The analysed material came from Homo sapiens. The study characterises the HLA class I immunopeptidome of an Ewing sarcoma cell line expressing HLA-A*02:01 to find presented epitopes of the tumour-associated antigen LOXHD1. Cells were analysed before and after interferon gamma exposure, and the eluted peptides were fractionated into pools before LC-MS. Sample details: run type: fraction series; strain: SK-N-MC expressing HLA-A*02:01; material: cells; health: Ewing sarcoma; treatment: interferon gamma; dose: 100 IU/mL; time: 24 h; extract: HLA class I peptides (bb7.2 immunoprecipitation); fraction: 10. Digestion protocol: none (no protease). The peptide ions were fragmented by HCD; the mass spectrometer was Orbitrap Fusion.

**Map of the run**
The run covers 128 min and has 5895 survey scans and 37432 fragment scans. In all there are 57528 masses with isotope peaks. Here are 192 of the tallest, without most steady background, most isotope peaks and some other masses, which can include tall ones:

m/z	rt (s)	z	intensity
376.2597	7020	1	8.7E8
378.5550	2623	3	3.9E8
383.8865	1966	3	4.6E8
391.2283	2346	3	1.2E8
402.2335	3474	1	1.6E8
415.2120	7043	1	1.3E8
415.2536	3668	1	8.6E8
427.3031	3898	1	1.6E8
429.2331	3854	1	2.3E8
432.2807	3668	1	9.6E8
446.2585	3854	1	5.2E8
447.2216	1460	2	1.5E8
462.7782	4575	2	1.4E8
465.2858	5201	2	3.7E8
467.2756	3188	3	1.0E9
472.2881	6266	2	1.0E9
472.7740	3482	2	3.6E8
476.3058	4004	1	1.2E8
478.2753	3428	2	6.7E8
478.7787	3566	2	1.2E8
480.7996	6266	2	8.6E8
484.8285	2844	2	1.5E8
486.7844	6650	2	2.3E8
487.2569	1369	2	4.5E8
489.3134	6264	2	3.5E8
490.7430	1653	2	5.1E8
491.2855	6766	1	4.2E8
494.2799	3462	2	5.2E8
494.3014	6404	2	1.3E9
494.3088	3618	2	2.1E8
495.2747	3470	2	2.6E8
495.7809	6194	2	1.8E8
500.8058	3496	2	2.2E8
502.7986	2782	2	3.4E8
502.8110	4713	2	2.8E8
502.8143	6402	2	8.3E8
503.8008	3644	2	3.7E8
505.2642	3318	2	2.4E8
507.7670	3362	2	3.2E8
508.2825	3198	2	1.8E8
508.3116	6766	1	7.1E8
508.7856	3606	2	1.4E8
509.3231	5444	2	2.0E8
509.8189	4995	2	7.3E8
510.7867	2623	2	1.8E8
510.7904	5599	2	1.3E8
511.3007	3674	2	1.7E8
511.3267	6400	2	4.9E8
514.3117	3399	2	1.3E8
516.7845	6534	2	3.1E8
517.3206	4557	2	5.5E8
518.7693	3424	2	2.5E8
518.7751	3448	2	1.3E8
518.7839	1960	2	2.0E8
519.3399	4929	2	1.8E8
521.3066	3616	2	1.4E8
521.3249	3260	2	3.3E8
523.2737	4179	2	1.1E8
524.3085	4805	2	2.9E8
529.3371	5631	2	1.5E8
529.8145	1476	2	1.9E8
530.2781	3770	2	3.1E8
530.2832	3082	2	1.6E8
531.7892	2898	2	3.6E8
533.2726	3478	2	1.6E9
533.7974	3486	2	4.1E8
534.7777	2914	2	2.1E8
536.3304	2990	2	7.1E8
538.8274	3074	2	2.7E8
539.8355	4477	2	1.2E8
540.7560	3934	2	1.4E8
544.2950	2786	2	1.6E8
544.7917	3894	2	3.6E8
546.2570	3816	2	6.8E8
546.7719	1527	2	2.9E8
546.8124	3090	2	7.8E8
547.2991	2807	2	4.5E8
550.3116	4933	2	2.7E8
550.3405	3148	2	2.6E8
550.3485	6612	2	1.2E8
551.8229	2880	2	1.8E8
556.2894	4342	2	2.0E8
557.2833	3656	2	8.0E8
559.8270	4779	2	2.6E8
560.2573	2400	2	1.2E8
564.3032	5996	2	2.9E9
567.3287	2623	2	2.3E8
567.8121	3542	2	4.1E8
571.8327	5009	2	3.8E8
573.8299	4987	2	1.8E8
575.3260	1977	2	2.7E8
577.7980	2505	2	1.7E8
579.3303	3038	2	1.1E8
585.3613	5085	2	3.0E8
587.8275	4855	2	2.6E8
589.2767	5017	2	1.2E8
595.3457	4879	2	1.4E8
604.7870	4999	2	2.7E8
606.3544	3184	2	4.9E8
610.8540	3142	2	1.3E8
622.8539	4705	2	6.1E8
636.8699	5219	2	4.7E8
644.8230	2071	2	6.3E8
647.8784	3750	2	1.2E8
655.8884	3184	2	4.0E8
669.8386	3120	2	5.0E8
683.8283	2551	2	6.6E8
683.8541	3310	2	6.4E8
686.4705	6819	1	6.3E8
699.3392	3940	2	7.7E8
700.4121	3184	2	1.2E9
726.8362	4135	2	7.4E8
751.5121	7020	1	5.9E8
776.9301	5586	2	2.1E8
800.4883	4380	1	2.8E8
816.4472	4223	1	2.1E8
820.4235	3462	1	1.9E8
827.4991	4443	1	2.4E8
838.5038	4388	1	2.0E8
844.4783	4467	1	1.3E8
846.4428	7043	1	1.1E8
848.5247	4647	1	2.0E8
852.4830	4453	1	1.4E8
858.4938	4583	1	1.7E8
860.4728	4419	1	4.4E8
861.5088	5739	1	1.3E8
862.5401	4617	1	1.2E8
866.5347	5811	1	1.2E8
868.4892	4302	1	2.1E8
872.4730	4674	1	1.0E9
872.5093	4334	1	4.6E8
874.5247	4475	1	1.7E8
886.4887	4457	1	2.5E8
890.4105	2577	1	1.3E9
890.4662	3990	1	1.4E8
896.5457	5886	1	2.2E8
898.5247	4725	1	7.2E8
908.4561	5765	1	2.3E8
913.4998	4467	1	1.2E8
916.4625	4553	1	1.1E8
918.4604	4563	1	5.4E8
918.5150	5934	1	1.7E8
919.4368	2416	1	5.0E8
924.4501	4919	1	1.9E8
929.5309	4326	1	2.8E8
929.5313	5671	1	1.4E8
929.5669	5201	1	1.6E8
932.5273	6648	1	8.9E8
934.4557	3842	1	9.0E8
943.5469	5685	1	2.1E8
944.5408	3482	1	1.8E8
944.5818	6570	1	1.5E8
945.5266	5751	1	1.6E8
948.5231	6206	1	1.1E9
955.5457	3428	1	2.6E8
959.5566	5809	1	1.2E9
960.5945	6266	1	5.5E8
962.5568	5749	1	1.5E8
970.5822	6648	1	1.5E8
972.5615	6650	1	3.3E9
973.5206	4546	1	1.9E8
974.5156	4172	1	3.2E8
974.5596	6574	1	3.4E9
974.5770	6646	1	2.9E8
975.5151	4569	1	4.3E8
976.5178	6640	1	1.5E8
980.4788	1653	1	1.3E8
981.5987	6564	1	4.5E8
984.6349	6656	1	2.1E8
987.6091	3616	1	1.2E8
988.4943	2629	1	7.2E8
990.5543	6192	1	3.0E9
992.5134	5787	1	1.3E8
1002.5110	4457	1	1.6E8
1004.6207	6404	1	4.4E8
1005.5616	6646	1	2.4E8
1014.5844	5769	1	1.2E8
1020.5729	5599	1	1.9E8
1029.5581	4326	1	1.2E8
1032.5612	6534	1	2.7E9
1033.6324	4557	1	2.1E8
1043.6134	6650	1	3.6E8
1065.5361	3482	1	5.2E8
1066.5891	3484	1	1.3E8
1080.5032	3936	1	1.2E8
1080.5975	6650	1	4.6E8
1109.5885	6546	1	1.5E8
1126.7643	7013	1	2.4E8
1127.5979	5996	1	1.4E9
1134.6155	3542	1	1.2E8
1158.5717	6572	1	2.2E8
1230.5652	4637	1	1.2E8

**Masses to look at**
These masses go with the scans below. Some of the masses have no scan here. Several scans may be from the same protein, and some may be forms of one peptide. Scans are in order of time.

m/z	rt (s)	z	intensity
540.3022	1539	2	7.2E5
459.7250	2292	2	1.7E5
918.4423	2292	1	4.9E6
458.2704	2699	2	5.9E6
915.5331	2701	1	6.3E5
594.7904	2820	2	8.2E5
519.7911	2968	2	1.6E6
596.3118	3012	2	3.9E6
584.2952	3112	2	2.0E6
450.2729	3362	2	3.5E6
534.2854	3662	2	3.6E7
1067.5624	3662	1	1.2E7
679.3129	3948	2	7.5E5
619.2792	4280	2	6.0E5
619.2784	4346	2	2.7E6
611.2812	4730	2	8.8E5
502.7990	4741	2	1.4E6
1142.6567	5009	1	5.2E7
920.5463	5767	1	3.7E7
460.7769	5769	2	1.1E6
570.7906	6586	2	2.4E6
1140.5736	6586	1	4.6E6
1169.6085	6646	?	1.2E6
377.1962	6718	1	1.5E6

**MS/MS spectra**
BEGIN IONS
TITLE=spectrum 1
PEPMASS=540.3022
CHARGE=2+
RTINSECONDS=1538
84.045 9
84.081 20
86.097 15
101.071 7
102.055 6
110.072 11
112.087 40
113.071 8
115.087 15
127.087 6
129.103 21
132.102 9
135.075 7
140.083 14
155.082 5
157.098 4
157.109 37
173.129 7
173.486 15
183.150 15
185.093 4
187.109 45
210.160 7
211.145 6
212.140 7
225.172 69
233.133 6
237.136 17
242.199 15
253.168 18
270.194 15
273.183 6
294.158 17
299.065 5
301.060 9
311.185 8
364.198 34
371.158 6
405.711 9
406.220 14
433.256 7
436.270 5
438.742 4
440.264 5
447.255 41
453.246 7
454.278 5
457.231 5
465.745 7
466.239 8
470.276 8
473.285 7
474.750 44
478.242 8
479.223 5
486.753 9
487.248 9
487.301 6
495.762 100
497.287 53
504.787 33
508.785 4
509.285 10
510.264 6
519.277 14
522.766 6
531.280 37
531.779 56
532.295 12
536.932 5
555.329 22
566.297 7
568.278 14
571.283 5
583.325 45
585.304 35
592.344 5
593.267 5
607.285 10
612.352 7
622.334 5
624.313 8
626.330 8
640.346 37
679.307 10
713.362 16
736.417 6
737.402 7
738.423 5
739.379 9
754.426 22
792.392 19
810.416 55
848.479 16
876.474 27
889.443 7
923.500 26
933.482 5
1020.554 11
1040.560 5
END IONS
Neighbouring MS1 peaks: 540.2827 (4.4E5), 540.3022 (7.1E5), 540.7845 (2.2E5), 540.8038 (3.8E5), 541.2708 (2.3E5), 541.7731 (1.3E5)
Ranked matches:
#1 RLPSEGPRPA (confidence 99%)
From: Flavin reductase (NADPH) (BLVRB, P30043)
Fragment ions:
  84.045 immonium E-H2O
  86.097 immonium L/I
  102.055 immonium E
  112.087 immonium R-NH3
  187.109 y2
  242.199 a2
  253.168 b2-NH3
  270.194 b2
  311.185 internal GPR
  371.158 internal PSEG
  405.711 y8²⁺
  436.270 b4-H2O
  438.742 b8-NH3²⁺
  440.264 y4
  447.255 b8²⁺
  453.246 y9-H2O²⁺
  454.278 b4
  497.287 y5
  555.329 a5
  566.297 b5-NH3
  583.325 b5
  612.352 a6
  622.334 b6-H2O
  624.313 internal PSEGPR
  626.330 y6
  640.346 b6
  713.362 y7
  737.402 b7
  810.416 y8
  876.474 b8-NH3
  923.500 y9

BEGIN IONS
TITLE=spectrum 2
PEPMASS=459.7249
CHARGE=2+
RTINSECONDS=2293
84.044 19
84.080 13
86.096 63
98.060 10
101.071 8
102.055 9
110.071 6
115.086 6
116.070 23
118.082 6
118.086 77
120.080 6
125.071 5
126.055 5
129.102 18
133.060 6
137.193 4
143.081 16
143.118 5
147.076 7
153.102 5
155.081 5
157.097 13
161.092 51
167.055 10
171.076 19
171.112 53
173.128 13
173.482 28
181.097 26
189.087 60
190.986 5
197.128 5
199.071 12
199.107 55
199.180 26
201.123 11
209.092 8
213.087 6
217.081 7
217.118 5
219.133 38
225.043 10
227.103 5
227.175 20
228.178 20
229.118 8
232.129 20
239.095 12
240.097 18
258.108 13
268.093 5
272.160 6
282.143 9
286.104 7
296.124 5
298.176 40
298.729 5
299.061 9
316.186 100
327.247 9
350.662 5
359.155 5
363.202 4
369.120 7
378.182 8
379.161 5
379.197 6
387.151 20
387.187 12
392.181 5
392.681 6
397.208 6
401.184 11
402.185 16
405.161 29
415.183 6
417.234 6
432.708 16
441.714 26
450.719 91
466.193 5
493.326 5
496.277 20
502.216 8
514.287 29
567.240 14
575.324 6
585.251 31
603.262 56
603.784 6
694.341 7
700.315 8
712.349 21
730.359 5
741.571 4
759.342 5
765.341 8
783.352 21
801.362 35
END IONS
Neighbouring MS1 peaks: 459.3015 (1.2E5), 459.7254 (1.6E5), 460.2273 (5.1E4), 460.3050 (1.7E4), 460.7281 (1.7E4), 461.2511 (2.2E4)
Ranked matches:
#1 TSSEPTPTV (confidence 99%)
From: Cytospin-A (SPECC1L, Q69YQ0)
Fragment ions:
  84.044 immonium E-H2O
  102.055 immonium E
  118.086 y1
  161.092 a2
  171.076 b2-H2O
  171.112 internal PT-CO
  181.097 internal PT-H2O
  189.087 b2
  199.071 internal SE-H2O
  199.107 internal PT
  201.123 y2-H2O
  209.092 internal EP-H2O
  217.081 internal SE
  219.133 y2
  227.103 internal EP
  258.108 b3-H2O
  298.176 y3-H2O
  316.186 y3
  387.151 b4-H2O
  397.208 internal PTPT
  405.161 b4
  415.183 internal SEPT
  417.234 y4
  450.719 prec-H2O²⁺
  496.277 y5-H2O
  502.216 b5
  514.287 y5
  585.251 b6-H2O
  603.262 b6
  700.315 b7
  712.349 y7-H2O
  730.359 y7
  783.352 b8-H2O
  801.362 b8

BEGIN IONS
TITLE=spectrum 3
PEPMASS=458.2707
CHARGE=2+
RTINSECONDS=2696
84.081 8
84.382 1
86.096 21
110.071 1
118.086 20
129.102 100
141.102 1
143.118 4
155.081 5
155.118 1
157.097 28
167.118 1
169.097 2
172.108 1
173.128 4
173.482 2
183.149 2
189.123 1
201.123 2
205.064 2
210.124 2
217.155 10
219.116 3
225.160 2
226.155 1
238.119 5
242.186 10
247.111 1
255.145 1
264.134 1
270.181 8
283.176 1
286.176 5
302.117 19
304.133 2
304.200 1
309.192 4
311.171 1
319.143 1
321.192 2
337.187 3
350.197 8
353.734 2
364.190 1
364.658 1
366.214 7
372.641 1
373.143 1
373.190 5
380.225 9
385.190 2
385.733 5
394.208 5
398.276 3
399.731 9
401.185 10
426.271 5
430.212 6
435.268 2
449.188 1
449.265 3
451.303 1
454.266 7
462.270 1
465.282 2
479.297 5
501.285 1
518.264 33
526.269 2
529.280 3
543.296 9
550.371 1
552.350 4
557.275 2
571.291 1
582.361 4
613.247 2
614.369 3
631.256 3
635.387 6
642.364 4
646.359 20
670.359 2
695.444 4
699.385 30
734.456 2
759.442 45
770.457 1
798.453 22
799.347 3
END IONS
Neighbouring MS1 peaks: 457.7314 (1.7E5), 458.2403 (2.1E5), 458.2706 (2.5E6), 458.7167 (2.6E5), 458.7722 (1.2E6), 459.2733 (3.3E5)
Ranked matches:
#1 GVLKPGM(+15.99)VV (confidence 99%)
From: Elongation factor 1-alpha 1 (EEF1A1, P68104) (or a close relative)
Fragment ions:
  84.081 immonium K-NH3
  86.096 immonium L/I
  118.086 y1
  129.102 a2
  155.081 internal PG
  157.097 b2
  205.064 internal GM(+15.99)
  217.155 y2
  219.116 internal M(+15.99)V-CO
  226.155 internal KP
  242.186 a3
  247.111 internal M(+15.99)V
  270.181 b3
  283.176 internal KPG
  302.117 internal PGM(+15.99)
  304.133 internal GM(+15.99)V
  350.197 b7²⁺
  364.190 y3
  380.225 y7²⁺
  398.276 b4
  399.731 b8²⁺
  401.185 internal PGM(+15.99)V
  426.271 prec-CH4SO²⁺
  430.212 internal KPGM(+15.99)
  449.265 prec-H2O²⁺
  454.266 y5-CH4SO
  518.264 y5
  552.350 b6
  582.361 y6-CH4SO
  635.387 b7-CH4SO
  646.359 y6
  695.444 y7-CH4SO
  699.385 b7
  734.456 b8-CH4SO
  759.442 y7
  770.457 a8
  798.453 b8

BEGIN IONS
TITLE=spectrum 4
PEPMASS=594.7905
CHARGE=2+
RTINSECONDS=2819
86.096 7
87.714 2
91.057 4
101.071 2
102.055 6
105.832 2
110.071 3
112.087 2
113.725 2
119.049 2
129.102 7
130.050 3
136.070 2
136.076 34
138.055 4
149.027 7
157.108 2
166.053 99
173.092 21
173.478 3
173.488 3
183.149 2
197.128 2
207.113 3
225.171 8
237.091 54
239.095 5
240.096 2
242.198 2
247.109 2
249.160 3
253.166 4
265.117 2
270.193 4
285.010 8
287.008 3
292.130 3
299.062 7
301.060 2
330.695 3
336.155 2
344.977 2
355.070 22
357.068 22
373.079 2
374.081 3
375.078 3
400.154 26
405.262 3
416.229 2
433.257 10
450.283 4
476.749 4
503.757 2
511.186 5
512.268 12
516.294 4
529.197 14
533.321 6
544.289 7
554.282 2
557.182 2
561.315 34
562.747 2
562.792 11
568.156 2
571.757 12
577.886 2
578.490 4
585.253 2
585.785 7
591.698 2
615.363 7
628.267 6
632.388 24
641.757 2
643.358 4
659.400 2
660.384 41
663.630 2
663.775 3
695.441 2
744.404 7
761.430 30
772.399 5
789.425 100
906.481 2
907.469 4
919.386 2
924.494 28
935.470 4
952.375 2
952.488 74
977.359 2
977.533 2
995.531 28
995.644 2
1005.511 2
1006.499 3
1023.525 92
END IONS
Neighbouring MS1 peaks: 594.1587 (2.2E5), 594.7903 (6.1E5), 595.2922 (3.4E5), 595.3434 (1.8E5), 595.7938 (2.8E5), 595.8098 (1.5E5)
Ranked matches:
#1 RLYQVEYAM(+15.99) (confidence 99%)
From: Proteasome subunit alpha type-4 (PSMA4, P25789)
Fragment ions:
  86.096 immonium L/I
  101.071 immonium Q
  102.055 immonium E
  112.087 immonium R-NH3
  136.076 immonium Y
  166.053 y1
  173.092 y2-CH4SO
  237.091 y2
  242.198 a2
  253.166 b2-NH3
  270.193 b2
  292.130 internal YQ
  330.695 b5²⁺
  336.155 y3-CH4SO
  400.154 y3
  405.262 a3
  416.229 b3-NH3
  433.257 b3
  476.749 b7²⁺
  503.757 b8-NH3²⁺
  511.186 y4-H2O
  512.268 b8²⁺
  529.197 y4
  533.321 a4
  544.289 b4-NH3
  561.315 b4
  562.792 prec-CH4SO²⁺
  585.785 prec-H2O²⁺
  628.267 y5
  632.388 a5
  643.358 b5-NH3
  660.384 b5
  761.430 a6
  772.399 b6-NH3
  789.425 b6
  919.386 y7
  924.494 a7
  935.470 b7-NH3
  952.488 b7
  995.531 a8
  1005.511 b8-H2O
  1006.499 b8-NH3
  1023.525 b8

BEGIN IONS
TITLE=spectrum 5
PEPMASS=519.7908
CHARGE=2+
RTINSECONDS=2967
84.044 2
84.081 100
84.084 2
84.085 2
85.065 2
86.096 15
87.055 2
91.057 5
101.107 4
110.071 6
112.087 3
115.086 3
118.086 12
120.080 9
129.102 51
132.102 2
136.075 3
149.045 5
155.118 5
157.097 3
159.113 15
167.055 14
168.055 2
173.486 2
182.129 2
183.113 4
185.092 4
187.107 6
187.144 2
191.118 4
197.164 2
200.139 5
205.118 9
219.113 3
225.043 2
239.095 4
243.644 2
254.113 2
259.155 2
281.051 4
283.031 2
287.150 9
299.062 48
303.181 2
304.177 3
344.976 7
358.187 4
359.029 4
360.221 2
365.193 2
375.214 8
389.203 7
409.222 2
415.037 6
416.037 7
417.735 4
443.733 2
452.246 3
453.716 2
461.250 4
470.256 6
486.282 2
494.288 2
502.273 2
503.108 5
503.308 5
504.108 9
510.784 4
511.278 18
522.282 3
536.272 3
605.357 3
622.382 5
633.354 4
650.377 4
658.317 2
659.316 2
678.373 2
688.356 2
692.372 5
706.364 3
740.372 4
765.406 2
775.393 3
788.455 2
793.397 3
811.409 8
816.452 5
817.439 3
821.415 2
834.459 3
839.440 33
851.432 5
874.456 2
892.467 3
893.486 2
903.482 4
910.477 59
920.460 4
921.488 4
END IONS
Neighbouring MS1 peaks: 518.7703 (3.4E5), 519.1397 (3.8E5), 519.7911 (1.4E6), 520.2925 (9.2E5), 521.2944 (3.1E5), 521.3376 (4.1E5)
Ranked matches:
#1 KAFRFPSSV (confidence 99%)
From: Zinc finger protein 878 (ZNF878, C9JN71)
Fragment ions:
  84.081 immonium K-NH3
  101.107 a1
  112.087 immonium R-NH3
  118.086 y1
  120.080 immonium F
  182.129 b2-H2O
  183.113 b2-NH3
  187.107 y2-H2O
  200.139 b2
  205.118 y2
  243.644 b4-NH3²⁺
  375.214 internal AFR
  389.203 y4
  409.222 b7-NH3²⁺
  417.735 b7²⁺
  452.246 b8-H2O²⁺
  461.250 b8²⁺
  486.282 b4-NH3
  503.308 b4
  510.784 prec-H2O²⁺
  511.278 prec-NH3²⁺
  522.282 internal AFRF
  536.272 y5
  622.382 a5
  633.354 b5-NH3
  650.377 b5
  692.372 y6
  816.452 b7-H2O
  817.439 b7-NH3
  834.459 b7
  839.440 y7
  892.467 y8-H2O
  903.482 b8-H2O
  910.477 y8
  921.488 b8

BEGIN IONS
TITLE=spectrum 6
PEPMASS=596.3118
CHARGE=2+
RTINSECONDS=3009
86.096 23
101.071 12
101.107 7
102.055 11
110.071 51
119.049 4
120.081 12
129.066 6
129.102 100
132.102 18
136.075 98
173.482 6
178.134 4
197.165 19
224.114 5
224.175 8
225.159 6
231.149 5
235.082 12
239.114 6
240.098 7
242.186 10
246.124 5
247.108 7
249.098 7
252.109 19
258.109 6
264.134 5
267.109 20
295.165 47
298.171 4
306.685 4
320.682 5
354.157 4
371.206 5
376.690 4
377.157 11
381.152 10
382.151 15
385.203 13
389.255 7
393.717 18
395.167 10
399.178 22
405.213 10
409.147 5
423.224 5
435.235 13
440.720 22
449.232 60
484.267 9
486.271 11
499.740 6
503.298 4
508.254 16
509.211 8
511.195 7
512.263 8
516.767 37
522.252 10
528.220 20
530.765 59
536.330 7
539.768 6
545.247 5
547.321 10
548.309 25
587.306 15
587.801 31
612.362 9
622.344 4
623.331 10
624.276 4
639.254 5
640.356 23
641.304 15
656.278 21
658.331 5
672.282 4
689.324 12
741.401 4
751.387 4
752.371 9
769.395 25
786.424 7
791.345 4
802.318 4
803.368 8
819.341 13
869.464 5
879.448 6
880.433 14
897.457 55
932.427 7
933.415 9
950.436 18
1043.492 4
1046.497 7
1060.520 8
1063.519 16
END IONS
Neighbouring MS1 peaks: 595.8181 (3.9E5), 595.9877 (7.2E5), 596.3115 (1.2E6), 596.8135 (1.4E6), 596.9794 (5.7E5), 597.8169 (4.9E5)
Ranked matches:
#1 KLFNHEQYL (confidence 99%)
From: Zinc finger protein 611 (ZNF611, Q8N823)
Fragment ions:
  86.096 immonium L/I
  101.071 immonium Q
  101.107 a1
  102.055 immonium E
  110.071 immonium H
  120.081 immonium F
  132.102 y1
  136.075 immonium Y
  224.114 internal NH-CO
  224.175 b2-H2O
  225.159 b2-NH3
  239.114 internal HE-CO
  240.098 internal EQ-H2O
  242.186 b2
  249.098 internal HE-H2O
  252.109 internal NH
  258.109 internal EQ
  267.109 internal HE
  295.165 y2
  320.682 b5²⁺
  376.690 b6-NH3²⁺
  377.157 internal HEQ-H2O
  381.152 internal NHE
  385.203 b6²⁺
  389.255 b3
  395.167 internal HEQ
  399.178 internal FNH
  405.213 y3-H2O
  423.224 y3
  440.720 b7-NH3²⁺
  449.232 b7²⁺
  486.271 b4-NH3
  503.298 b4
  509.211 internal NHEQ
  512.263 internal LFNH
  522.252 b8-NH3²⁺
  528.220 internal FNHE
  530.765 b8²⁺
  587.306 prec-H2O²⁺
  587.801 prec-NH3²⁺
  612.362 a5
  622.344 b5-H2O
  623.331 b5-NH3
  640.356 b5
  689.324 y5
  741.401 a6
  751.387 b6-H2O
  752.371 b6-NH3
  769.395 b6
  803.368 y6
  869.464 a7
  879.448 b7-H2O
  880.433 b7-NH3
  897.457 b7
  932.427 y7-H2O
  933.415 y7-NH3
  950.436 y7
  1043.492 b8-NH3
  1046.497 y8-NH3
  1060.520 b8
  1063.519 y8

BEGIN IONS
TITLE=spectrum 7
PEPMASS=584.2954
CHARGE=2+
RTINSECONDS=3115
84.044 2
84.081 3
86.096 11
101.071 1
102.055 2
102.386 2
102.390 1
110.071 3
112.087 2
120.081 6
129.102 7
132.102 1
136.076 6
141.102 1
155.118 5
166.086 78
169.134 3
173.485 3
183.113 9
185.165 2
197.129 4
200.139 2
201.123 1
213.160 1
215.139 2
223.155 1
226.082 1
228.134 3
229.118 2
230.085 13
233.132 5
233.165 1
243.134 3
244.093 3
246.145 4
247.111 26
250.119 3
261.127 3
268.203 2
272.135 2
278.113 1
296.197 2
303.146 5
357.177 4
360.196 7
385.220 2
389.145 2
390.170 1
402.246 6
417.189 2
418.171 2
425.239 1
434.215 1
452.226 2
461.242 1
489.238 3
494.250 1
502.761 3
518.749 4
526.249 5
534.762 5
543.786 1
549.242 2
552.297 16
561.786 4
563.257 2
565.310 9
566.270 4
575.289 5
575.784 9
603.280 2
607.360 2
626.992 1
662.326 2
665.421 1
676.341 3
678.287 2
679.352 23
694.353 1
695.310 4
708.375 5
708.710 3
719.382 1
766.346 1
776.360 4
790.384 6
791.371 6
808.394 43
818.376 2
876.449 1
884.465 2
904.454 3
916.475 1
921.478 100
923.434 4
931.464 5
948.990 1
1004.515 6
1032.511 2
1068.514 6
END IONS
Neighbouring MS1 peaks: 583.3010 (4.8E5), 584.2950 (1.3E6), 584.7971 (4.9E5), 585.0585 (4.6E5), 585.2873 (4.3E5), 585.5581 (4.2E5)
Ranked matches:
#1 VM(+15.99)LENYRNL (confidence 99%)
From: Zinc finger protein 611 (ZNF611, Q8N823) (or a close relative)
Fragment ions:
  84.044 immonium E-H2O
  86.096 immonium L/I
  102.055 immonium E
  112.087 immonium R-NH3
  132.102 y1
  136.076 immonium Y
  183.113 b2-CH4SO
  215.139 internal LE-CO
  226.082 internal EN-H2O
  228.134 y2-H2O
  229.118 y2-NH3
  233.132 internal M(+15.99)L-CO
  243.134 internal LE
  244.093 internal EN
  246.145 y2
  247.111 b2
  250.119 internal NY-CO
  261.127 internal M(+15.99)L
  278.113 internal NY
  296.197 b3-CH4SO
  357.177 internal LEN
  360.196 b3
  385.220 y3-NH3
  390.170 internal M(+15.99)LE
  402.246 y3
  425.239 b4-CH4SO
  434.215 internal NYR
  461.242 y7²⁺
  489.238 b4
  502.761 y8-CH4SO²⁺
  518.749 b8²⁺
  526.249 y8-NH3²⁺
  534.762 y8²⁺
  552.297 prec-CH4SO²⁺
  563.257 internal ENYR
  565.310 y4
  575.289 prec-H2O²⁺
  575.784 prec-NH3²⁺
  603.280 b5
  662.326 y5-NH3
  679.352 y5
  766.346 b6
  790.384 y6-H2O
  791.371 y6-NH3
  808.394 y6
  904.454 y7-NH3
  921.478 y7
  1004.515 y8-CH4SO
  1068.514 y8

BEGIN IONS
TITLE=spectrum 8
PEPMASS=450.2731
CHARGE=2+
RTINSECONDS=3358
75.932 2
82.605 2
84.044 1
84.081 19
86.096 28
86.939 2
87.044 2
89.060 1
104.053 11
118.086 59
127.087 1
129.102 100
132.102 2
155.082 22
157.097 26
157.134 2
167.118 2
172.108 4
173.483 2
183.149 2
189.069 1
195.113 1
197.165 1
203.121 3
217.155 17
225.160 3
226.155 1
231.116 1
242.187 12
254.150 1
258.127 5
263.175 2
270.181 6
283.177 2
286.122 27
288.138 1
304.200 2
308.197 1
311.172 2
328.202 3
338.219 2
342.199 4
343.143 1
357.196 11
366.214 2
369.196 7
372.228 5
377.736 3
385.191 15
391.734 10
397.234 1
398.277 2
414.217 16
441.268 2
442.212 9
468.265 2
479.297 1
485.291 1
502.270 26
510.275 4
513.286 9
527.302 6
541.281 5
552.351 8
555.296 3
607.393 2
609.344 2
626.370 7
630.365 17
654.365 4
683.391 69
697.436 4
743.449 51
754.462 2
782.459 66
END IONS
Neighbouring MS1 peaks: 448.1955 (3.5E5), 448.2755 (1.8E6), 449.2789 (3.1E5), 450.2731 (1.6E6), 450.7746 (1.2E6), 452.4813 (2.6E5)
Relative to scan 3, the neutral mass is about 16.00 Da lighter. Shared peaks include scan 3's b2, b3, b4, b6, y1 and y2. Moved by the same mass, divided by the ion's charge: that scan's b7 to 683.391, b7²⁺ to 342.199, b8 to 782.459, b8²⁺ to 391.734, y5 to 502.270.
Ranked matches:
#1 GVLKPGMVV (confidence 99%)
From: Elongation factor 1-alpha 1 (EEF1A1, P68104) (or a close relative)
Fragment ions:
  84.081 immonium K-NH3
  86.096 immonium L/I
  104.053 immonium M
  118.086 y1
  127.087 internal PG-CO
  129.102 a2
  155.082 internal PG
  157.097 b2
  189.069 internal GM
  203.121 internal MV-CO
  217.155 y2
  226.155 internal KP
  231.116 internal MV
  242.187 a3
  270.181 b3
  283.177 internal KPG
  286.122 internal PGM
  288.138 internal GMV
  342.199 b7²⁺
  372.228 y7²⁺
  385.191 internal PGMV
  391.734 b8²⁺
  398.277 b4
  414.217 internal KPGM
  441.268 prec-H2O²⁺
  502.270 y5
  552.351 b6
  630.365 y6
  683.391 b7
  743.449 y7
  754.462 a8
  782.459 b8

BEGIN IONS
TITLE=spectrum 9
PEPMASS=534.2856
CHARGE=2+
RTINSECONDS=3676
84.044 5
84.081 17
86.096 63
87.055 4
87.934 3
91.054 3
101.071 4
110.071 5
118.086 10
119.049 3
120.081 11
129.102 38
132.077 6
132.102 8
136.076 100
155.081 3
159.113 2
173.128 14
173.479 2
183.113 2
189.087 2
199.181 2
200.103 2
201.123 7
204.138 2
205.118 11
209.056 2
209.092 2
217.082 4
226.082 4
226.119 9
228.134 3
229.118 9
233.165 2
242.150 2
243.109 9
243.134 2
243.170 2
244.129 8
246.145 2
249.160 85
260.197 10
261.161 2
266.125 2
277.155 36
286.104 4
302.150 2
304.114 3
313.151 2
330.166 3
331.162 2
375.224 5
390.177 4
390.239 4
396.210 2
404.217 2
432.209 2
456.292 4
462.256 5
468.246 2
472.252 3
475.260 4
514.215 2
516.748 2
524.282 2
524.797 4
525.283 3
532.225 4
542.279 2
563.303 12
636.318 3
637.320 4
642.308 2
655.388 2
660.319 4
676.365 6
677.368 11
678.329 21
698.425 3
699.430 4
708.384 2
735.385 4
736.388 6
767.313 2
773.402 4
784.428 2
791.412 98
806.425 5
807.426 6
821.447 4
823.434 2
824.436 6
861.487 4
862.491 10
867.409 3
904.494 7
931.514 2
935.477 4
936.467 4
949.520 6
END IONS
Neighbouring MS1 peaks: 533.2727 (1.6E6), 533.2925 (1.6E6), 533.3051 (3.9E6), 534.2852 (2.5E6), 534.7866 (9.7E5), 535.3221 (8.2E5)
Ranked matches:
#1 YILDTSDKL (confidence 99%)
From: Protein mono-ADP-ribosyltransferase TIPARP (TIPARP, Q7Z3E1)
Fragment ions:
  84.081 immonium K-NH3
  86.096 immonium L/I
  132.102 y1
  136.076 immonium Y
  189.087 internal TS
  201.123 internal LD-CO
  217.082 internal DT
  229.118 internal LD
  243.170 y2-NH3
  244.129 internal DK
  249.160 a2
  260.197 y2
  277.155 b2
  286.104 internal DTS-H2O
  304.114 internal DTS
  313.151 internal SDK-H2O
  330.166 internal LDT
  331.162 internal SDK
  375.224 y3
  390.239 b3
  396.210 y7²⁺
  432.209 internal TSDK
  462.256 y4
  525.283 prec-H2O²⁺
  563.303 y5
  660.319 y6-H2O
  678.329 y6
  773.402 y7-H2O
  791.412 y7
  904.494 y8
  936.467 b8

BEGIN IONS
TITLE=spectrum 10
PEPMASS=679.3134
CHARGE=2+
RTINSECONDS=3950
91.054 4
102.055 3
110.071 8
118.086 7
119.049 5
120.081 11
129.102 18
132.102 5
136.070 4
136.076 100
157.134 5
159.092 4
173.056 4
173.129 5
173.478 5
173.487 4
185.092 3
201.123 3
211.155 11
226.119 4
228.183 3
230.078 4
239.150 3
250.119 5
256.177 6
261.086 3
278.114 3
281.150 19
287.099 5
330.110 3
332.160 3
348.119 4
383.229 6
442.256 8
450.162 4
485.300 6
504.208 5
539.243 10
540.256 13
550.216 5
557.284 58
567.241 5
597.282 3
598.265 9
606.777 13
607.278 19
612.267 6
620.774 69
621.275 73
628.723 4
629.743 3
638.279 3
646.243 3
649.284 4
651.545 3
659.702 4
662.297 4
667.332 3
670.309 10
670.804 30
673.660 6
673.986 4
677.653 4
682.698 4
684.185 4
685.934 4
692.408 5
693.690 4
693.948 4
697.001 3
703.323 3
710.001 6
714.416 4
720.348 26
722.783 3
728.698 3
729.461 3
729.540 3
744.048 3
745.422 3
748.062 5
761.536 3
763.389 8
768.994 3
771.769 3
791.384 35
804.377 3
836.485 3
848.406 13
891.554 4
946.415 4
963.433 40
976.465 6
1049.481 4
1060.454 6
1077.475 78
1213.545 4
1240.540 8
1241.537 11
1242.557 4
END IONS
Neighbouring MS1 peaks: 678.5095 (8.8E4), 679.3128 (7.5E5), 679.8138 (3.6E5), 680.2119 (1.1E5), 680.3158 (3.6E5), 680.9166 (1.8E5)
Ranked matches:
#1 RVWDYAGDNYV (confidence 99%)
From: BRCA1-associated protein (BRAP, Q7Z569)
Fragment ions:
  118.086 y1
  136.076 immonium Y
  159.092 immonium W
  173.056 internal GD
  228.183 a2
  230.078 internal DN
  239.150 b2-NH3
  250.119 internal NY-CO
  256.177 b2
  278.114 internal NY
  281.150 y2
  287.099 internal GDN
  442.256 b3
  450.162 internal GDNY
  539.243 b9²⁺
  540.256 b4-NH3
  550.216 y5-NH3
  557.284 b4
  567.241 y5
  620.774 b10²⁺
  621.275 b10²⁺ 13C
  638.279 y6
  670.309 prec-H2O²⁺
  670.804 prec-NH3²⁺
  703.323 b5-NH3
  720.348 b5
  763.389 a6
  791.384 b6
  848.406 b7
  946.415 b8-NH3
  963.433 b8
  1049.481 a9
  1060.454 b9-NH3
  1077.475 b9
  1240.540 b10
  1241.537 b10 13C

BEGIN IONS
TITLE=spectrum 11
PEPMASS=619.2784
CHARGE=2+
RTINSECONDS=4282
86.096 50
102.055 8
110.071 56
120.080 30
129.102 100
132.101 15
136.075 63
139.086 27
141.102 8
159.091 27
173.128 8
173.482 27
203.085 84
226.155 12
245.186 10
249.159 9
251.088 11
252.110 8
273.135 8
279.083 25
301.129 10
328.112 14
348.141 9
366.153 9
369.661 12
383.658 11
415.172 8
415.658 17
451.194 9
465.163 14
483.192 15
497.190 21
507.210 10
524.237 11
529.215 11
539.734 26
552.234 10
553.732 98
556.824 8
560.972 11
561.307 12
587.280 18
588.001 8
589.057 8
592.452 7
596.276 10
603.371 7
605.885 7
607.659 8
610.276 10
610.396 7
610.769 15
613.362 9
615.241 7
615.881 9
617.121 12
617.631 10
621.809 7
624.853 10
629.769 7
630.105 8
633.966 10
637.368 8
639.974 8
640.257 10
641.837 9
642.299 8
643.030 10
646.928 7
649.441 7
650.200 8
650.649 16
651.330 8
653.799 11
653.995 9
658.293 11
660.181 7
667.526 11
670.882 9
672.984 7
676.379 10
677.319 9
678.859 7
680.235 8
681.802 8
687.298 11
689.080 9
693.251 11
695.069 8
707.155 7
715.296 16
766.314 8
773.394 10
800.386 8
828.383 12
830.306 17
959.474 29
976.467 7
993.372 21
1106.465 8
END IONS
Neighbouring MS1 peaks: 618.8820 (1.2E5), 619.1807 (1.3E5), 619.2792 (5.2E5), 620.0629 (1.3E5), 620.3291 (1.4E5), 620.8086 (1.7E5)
Ranked matches:
#1 M(+15.99)MWNNHYIL (confidence 80%)
#2 MM(+15.99)WNNHYIL (confidence 15%)
Same sequence; the site is what is uncertain.
From: Protein mono-ADP-ribosyltransferase TIPARP (TIPARP, Q7Z3E1)
Fragment ions (best match):
  86.096 immonium L/I
  110.071 immonium H
  132.101 y1
  136.075 immonium Y
  159.091 immonium W
  245.186 y2
  251.088 a2
  279.083 b2
  366.153 internal NNH
  415.172 internal WNN
  415.658 b6²⁺
  465.163 b3
  497.190 b7²⁺
  529.215 internal NNHY
  552.234 internal WNNH
  553.732 b8²⁺
  587.280 prec-CH4SO²⁺
  610.276 prec-H2O²⁺
  610.769 prec-NH3²⁺
  693.251 b5
  766.314 b6-CH4SO
  773.394 y6
  830.306 b6
  959.474 y7
  993.372 b7
  1106.465 b8

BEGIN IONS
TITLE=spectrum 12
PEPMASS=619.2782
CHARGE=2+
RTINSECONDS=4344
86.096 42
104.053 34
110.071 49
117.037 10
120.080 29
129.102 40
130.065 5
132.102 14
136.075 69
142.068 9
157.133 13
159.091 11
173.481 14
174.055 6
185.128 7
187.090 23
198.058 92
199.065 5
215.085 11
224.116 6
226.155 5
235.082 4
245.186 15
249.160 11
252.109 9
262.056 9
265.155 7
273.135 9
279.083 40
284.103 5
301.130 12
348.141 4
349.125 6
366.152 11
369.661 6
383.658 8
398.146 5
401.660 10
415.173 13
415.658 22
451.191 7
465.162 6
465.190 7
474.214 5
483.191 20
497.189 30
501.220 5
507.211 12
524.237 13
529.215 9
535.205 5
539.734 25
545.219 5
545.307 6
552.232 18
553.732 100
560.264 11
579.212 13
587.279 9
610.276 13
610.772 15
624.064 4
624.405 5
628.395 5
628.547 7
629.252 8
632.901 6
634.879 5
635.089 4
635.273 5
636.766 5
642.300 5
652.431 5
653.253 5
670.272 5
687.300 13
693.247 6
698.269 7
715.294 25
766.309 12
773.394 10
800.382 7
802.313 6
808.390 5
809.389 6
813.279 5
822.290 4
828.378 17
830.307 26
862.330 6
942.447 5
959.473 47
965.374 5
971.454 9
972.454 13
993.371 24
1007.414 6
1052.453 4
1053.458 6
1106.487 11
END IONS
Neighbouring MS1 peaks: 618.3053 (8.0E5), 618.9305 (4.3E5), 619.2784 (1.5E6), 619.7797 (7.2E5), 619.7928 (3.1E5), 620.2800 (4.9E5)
Ranked matches:
#1 MM(+15.99)WNNHYIL (confidence 55%)
#2 M(+15.99)MWNNHYIL (confidence 45%)
Same sequence; the site is what is uncertain.
From: Protein mono-ADP-ribosyltransferase TIPARP (TIPARP, Q7Z3E1)
Fragment ions (best match):
  86.096 immonium L/I
  104.053 immonium M
  110.071 immonium H
  132.102 y1
  136.075 immonium Y
  159.091 immonium W
  215.085 b2-CH4SO
  224.116 internal NH-CO
  245.186 y2
  252.109 internal NH
  273.135 internal WN-CO
  279.083 b2
  301.130 internal WN
  366.152 internal NNH
  415.173 internal WNN
  415.658 b6²⁺
  465.162 b3
  497.189 b7²⁺
  529.215 internal NNHY
  545.219 b8-NH3²⁺
  545.307 y4
  552.232 internal WNNH
  553.732 b8²⁺
  587.279 prec-CH4SO²⁺
  610.276 prec-H2O²⁺
  610.772 prec-H2O²⁺ 13C
  629.252 b5-CH4SO
  693.247 b5
  766.309 b6-CH4SO
  773.394 y6
  802.313 a6
  813.279 b6-NH3
  830.307 b6
  942.447 y7-NH3
  959.473 y7
  965.374 a7
  993.371 b7

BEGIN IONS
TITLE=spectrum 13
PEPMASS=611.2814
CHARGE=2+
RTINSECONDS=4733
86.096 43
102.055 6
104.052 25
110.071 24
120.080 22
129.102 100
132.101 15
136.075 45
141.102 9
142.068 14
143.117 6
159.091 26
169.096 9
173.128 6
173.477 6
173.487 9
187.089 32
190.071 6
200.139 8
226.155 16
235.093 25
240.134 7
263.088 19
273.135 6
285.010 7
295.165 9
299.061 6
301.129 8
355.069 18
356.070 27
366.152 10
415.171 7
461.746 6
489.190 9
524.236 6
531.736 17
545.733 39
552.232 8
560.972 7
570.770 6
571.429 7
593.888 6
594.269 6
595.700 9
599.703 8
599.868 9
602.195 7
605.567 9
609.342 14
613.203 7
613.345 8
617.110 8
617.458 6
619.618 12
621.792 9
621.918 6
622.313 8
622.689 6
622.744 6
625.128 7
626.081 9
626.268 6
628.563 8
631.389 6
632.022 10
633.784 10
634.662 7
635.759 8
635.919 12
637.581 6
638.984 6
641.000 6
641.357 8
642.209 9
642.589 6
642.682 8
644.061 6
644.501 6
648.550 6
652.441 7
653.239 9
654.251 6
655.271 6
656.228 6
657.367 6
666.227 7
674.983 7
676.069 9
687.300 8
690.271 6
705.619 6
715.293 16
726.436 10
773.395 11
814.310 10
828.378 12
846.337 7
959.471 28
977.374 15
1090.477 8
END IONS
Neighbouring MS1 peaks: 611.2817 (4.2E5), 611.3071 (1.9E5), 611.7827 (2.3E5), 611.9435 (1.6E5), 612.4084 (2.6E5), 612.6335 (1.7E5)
Ranked matches:
#1 MMWNNHYIL (confidence 95%)
From: Protein mono-ADP-ribosyltransferase TIPARP (TIPARP, Q7Z3E1)
Fragment ions:
  86.096 immonium L/I
  104.052 immonium M
  110.071 immonium H
  132.101 y1
  136.075 immonium Y
  159.091 immonium W
  235.093 a2
  263.088 b2
  366.152 internal NNH
  415.171 internal WNN
  489.190 b7²⁺
  545.733 b8²⁺
  552.232 internal WNNH
  773.395 y6
  814.310 b6
  959.471 y7
  977.374 b7

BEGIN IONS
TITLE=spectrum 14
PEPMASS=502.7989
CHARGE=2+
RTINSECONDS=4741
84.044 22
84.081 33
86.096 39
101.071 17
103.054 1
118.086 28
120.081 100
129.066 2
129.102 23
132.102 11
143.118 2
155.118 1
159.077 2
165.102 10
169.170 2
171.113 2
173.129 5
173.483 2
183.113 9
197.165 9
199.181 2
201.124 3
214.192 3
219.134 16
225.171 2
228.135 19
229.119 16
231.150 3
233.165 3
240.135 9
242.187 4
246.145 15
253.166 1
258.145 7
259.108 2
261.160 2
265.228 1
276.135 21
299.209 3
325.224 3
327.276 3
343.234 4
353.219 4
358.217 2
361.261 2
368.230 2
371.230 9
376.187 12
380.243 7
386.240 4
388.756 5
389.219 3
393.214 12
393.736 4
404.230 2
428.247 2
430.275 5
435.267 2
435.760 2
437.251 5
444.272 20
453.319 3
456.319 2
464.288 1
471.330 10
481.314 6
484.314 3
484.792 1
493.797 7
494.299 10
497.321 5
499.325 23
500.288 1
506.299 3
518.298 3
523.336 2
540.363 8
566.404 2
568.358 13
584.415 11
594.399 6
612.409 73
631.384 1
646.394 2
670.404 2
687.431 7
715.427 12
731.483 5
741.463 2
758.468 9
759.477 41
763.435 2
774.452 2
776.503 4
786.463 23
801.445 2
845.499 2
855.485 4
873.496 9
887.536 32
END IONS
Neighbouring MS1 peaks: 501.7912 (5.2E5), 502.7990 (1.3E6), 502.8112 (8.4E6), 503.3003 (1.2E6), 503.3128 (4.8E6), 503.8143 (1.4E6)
Ranked matches:
#1 RLINAFASL (confidence 70%)
#2 AARVVAFASL (confidence 25%)
More than one sequence is compatible with the scan.
From: LisH domain-containing protein ARMC9 (ARMC9, Q7Z3E5), if the peptide is right
Fragment ions (best match):
  86.096 immonium L/I
  120.081 immonium F
  132.102 y1
  201.124 y2-H2O
  219.134 y2
  253.166 b2-NH3
  358.217 b6²⁺
  393.736 b7²⁺
  428.247 b8-H2O²⁺
  437.251 b8²⁺
  493.797 prec-H2O²⁺
  497.321 b4
  540.363 a5
  568.358 b5
  687.431 a6
  715.427 b6
  758.468 a7
  786.463 b7
  845.499 a8
  855.485 b8-H2O
  873.496 b8
Likely interfering peptide: KIGSIIFQV/2 at m/z 502.81, with y1 118.086, b2 242.187, y2 246.145, b3 299.209, b4 386.240, y3 393.214, b5 499.325, y4 506.299, b6 612.409, b7 759.477, y7 763.435, b8 887.536

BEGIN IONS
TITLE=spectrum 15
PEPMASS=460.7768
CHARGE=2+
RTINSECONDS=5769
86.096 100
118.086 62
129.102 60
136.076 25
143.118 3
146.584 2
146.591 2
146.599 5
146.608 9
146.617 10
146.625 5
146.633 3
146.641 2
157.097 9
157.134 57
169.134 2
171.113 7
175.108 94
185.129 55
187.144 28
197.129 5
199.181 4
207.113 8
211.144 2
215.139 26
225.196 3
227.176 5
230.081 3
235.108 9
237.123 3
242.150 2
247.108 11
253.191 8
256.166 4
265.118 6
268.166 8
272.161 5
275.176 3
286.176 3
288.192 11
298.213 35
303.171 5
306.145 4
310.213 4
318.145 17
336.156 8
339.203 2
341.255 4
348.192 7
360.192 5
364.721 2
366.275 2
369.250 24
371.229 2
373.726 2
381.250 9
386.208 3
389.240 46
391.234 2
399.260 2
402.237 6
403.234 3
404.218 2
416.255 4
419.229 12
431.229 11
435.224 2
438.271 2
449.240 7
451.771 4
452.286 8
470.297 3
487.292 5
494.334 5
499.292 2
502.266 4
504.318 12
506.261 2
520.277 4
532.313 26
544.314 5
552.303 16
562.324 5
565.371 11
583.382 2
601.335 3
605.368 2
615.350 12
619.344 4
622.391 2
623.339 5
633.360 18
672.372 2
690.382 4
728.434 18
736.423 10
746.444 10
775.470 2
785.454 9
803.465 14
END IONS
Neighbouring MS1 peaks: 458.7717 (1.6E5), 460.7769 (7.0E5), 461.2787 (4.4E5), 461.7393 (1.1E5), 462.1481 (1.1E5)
Ranked matches:
#1 ALLAYTLGV (confidence 99%)
From: Elongation factor 1-alpha 1 (EEF1A1, P68104) (or a close relative)
Fragment ions:
  86.096 immonium L/I
  118.086 y1
  136.076 immonium Y
  143.118 internal LG-CO
  157.097 y2-H2O
  157.134 a2
  171.113 internal LG
  175.108 y2
  185.129 b2
  187.144 internal TL-CO
  197.129 internal TL-H2O
  199.181 internal LL-CO
  207.113 internal AY-CO
  215.139 internal TL
  227.176 internal LL
  235.108 internal AY
  237.123 internal YT-CO
  247.108 internal YT-H2O
  265.118 internal YT
  272.161 internal TLG
  288.192 y3
  298.213 b3
  318.145 internal AYT-H2O
  336.156 internal AYT
  341.255 a4
  348.192 internal LAY
  369.250 b4
  371.229 y4-H2O
  389.240 y4
  435.224 internal YTLG
  449.240 internal LAYT
  451.771 prec-H2O²⁺
  504.318 a5
  532.313 b5
  552.303 y5
  605.368 a6
  615.350 b6-H2O
  623.339 y6
  633.360 b6
  728.434 b7-H2O
  736.423 y7
  746.444 b7
  775.470 a8
  785.454 b8-H2O
  803.465 b8

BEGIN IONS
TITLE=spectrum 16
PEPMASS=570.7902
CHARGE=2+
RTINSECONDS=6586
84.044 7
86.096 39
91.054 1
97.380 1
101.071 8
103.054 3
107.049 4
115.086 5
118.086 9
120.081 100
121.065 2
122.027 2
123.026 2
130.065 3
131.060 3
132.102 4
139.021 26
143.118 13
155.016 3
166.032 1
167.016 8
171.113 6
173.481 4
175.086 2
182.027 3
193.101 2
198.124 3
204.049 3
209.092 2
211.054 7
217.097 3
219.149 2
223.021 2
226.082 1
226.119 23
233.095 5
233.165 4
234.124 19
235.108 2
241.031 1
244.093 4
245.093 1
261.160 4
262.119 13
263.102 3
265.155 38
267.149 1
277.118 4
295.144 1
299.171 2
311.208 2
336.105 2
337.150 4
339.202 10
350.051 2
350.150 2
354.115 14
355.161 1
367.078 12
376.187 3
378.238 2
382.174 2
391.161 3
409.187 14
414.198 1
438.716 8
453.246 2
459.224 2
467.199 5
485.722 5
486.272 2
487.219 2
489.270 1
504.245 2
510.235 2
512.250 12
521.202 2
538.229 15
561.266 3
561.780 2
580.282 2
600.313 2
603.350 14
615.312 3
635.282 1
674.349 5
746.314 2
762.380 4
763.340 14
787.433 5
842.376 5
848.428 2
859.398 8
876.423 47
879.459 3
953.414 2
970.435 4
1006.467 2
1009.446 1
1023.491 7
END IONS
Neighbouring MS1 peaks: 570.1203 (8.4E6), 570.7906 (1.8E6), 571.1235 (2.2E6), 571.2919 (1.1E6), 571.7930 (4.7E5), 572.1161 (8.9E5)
Ranked matches:
#1 NFFEPQIFV (confidence 99%)
From: Protein mono-ADP-ribosyltransferase TIPARP (TIPARP, Q7Z3E1)
Fragment ions:
  84.044 immonium E-H2O
  86.096 immonium L/I
  101.071 immonium Q
  118.086 y1
  120.081 immonium F
  198.124 internal PQ-CO
  226.119 internal PQ
  233.165 internal IF-CO
  234.124 a2
  245.093 b2-NH3
  261.160 internal IF
  262.119 b2
  265.155 y2
  267.149 internal FF-CO
  277.118 internal FE
  295.144 internal FF
  337.150 internal EPQ-H2O
  339.202 internal PQI
  355.161 internal EPQ
  378.238 y3
  409.187 b3
  486.272 internal PQIF
  489.270 y4-NH3
  510.235 a4
  521.202 b4-NH3
  538.229 b4
  561.780 prec-H2O²⁺
  603.350 y5
  635.282 b5
  746.314 b6-NH3
  763.340 b6
  848.428 a7
  859.398 b7-NH3
  876.423 b7
  879.459 y7
  1006.467 b8-NH3
  1023.491 b8

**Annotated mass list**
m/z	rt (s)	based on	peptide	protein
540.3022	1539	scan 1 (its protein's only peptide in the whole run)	RLPSEGPRPA	BLVRB (rests on one peptide)
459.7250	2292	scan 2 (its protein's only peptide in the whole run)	TSSEPTPTV	SPECC1L (rests on one peptide)
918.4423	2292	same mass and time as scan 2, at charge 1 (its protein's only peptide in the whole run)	TSSEPTPTV	SPECC1L (rests on one peptide)
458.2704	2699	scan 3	GVLKPGM(+15.99)VV	EEF1A1 (or a close relative)
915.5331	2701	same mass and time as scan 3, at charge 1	GVLKPGM(+15.99)VV	EEF1A1 (or a close relative)
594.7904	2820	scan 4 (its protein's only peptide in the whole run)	RLYQVEYAM(+15.99)	PSMA4 (rests on one peptide)
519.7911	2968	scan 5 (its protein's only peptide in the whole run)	KAFRFPSSV	ZNF878 (rests on one peptide)
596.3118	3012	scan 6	KLFNHEQYL	ZNF611
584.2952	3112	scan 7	VM(+15.99)LENYRNL	ZNF611 (or a close relative)
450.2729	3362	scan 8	GVLKPGMVV	EEF1A1 (or a close relative)
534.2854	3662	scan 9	YILDTSDKL	TIPARP
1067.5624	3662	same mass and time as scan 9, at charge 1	YILDTSDKL	TIPARP
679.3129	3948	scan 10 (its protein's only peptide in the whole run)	RVWDYAGDNYV	BRAP (rests on one peptide)
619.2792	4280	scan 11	M(+15.99)MWNNHYIL (site uncertain)	TIPARP
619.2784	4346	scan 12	MM(+15.99)WNNHYIL (site uncertain)	TIPARP
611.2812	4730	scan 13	MMWNNHYIL	TIPARP
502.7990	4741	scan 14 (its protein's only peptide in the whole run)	RLINAFASL (uncertain)	ARMC9, if the peptide is right (rests on one peptide)
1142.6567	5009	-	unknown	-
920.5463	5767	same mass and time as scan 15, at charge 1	ALLAYTLGV	EEF1A1 (or a close relative)
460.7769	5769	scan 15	ALLAYTLGV	EEF1A1 (or a close relative)
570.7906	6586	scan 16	NFFEPQIFV	TIPARP
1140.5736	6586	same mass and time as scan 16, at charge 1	NFFEPQIFV	TIPARP
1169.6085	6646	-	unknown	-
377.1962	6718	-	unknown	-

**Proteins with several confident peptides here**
- Scans 3, 8 and 15: 2 peptides of Elongation factor 1-alpha 1 (EEF1A1, P68104). These scans cover residues 137-145 and 270-278 of its 462 residues. Each could also come from a close relative.
- Scans 6 and 7: 2 peptides of Zinc finger protein 611 (ZNF611, Q8N823). These scans cover residues 52-60 and 266-274 of its 705 residues. 1 of the peptides could also come from a close relative.
- Scans 9, 11, 12, 13 and 16: 3 peptides of Protein mono-ADP-ribosyltransferase TIPARP (TIPARP, Q7Z3E1). These scans cover residues 198-206, 382-390 and 625-633 of its 657 residues.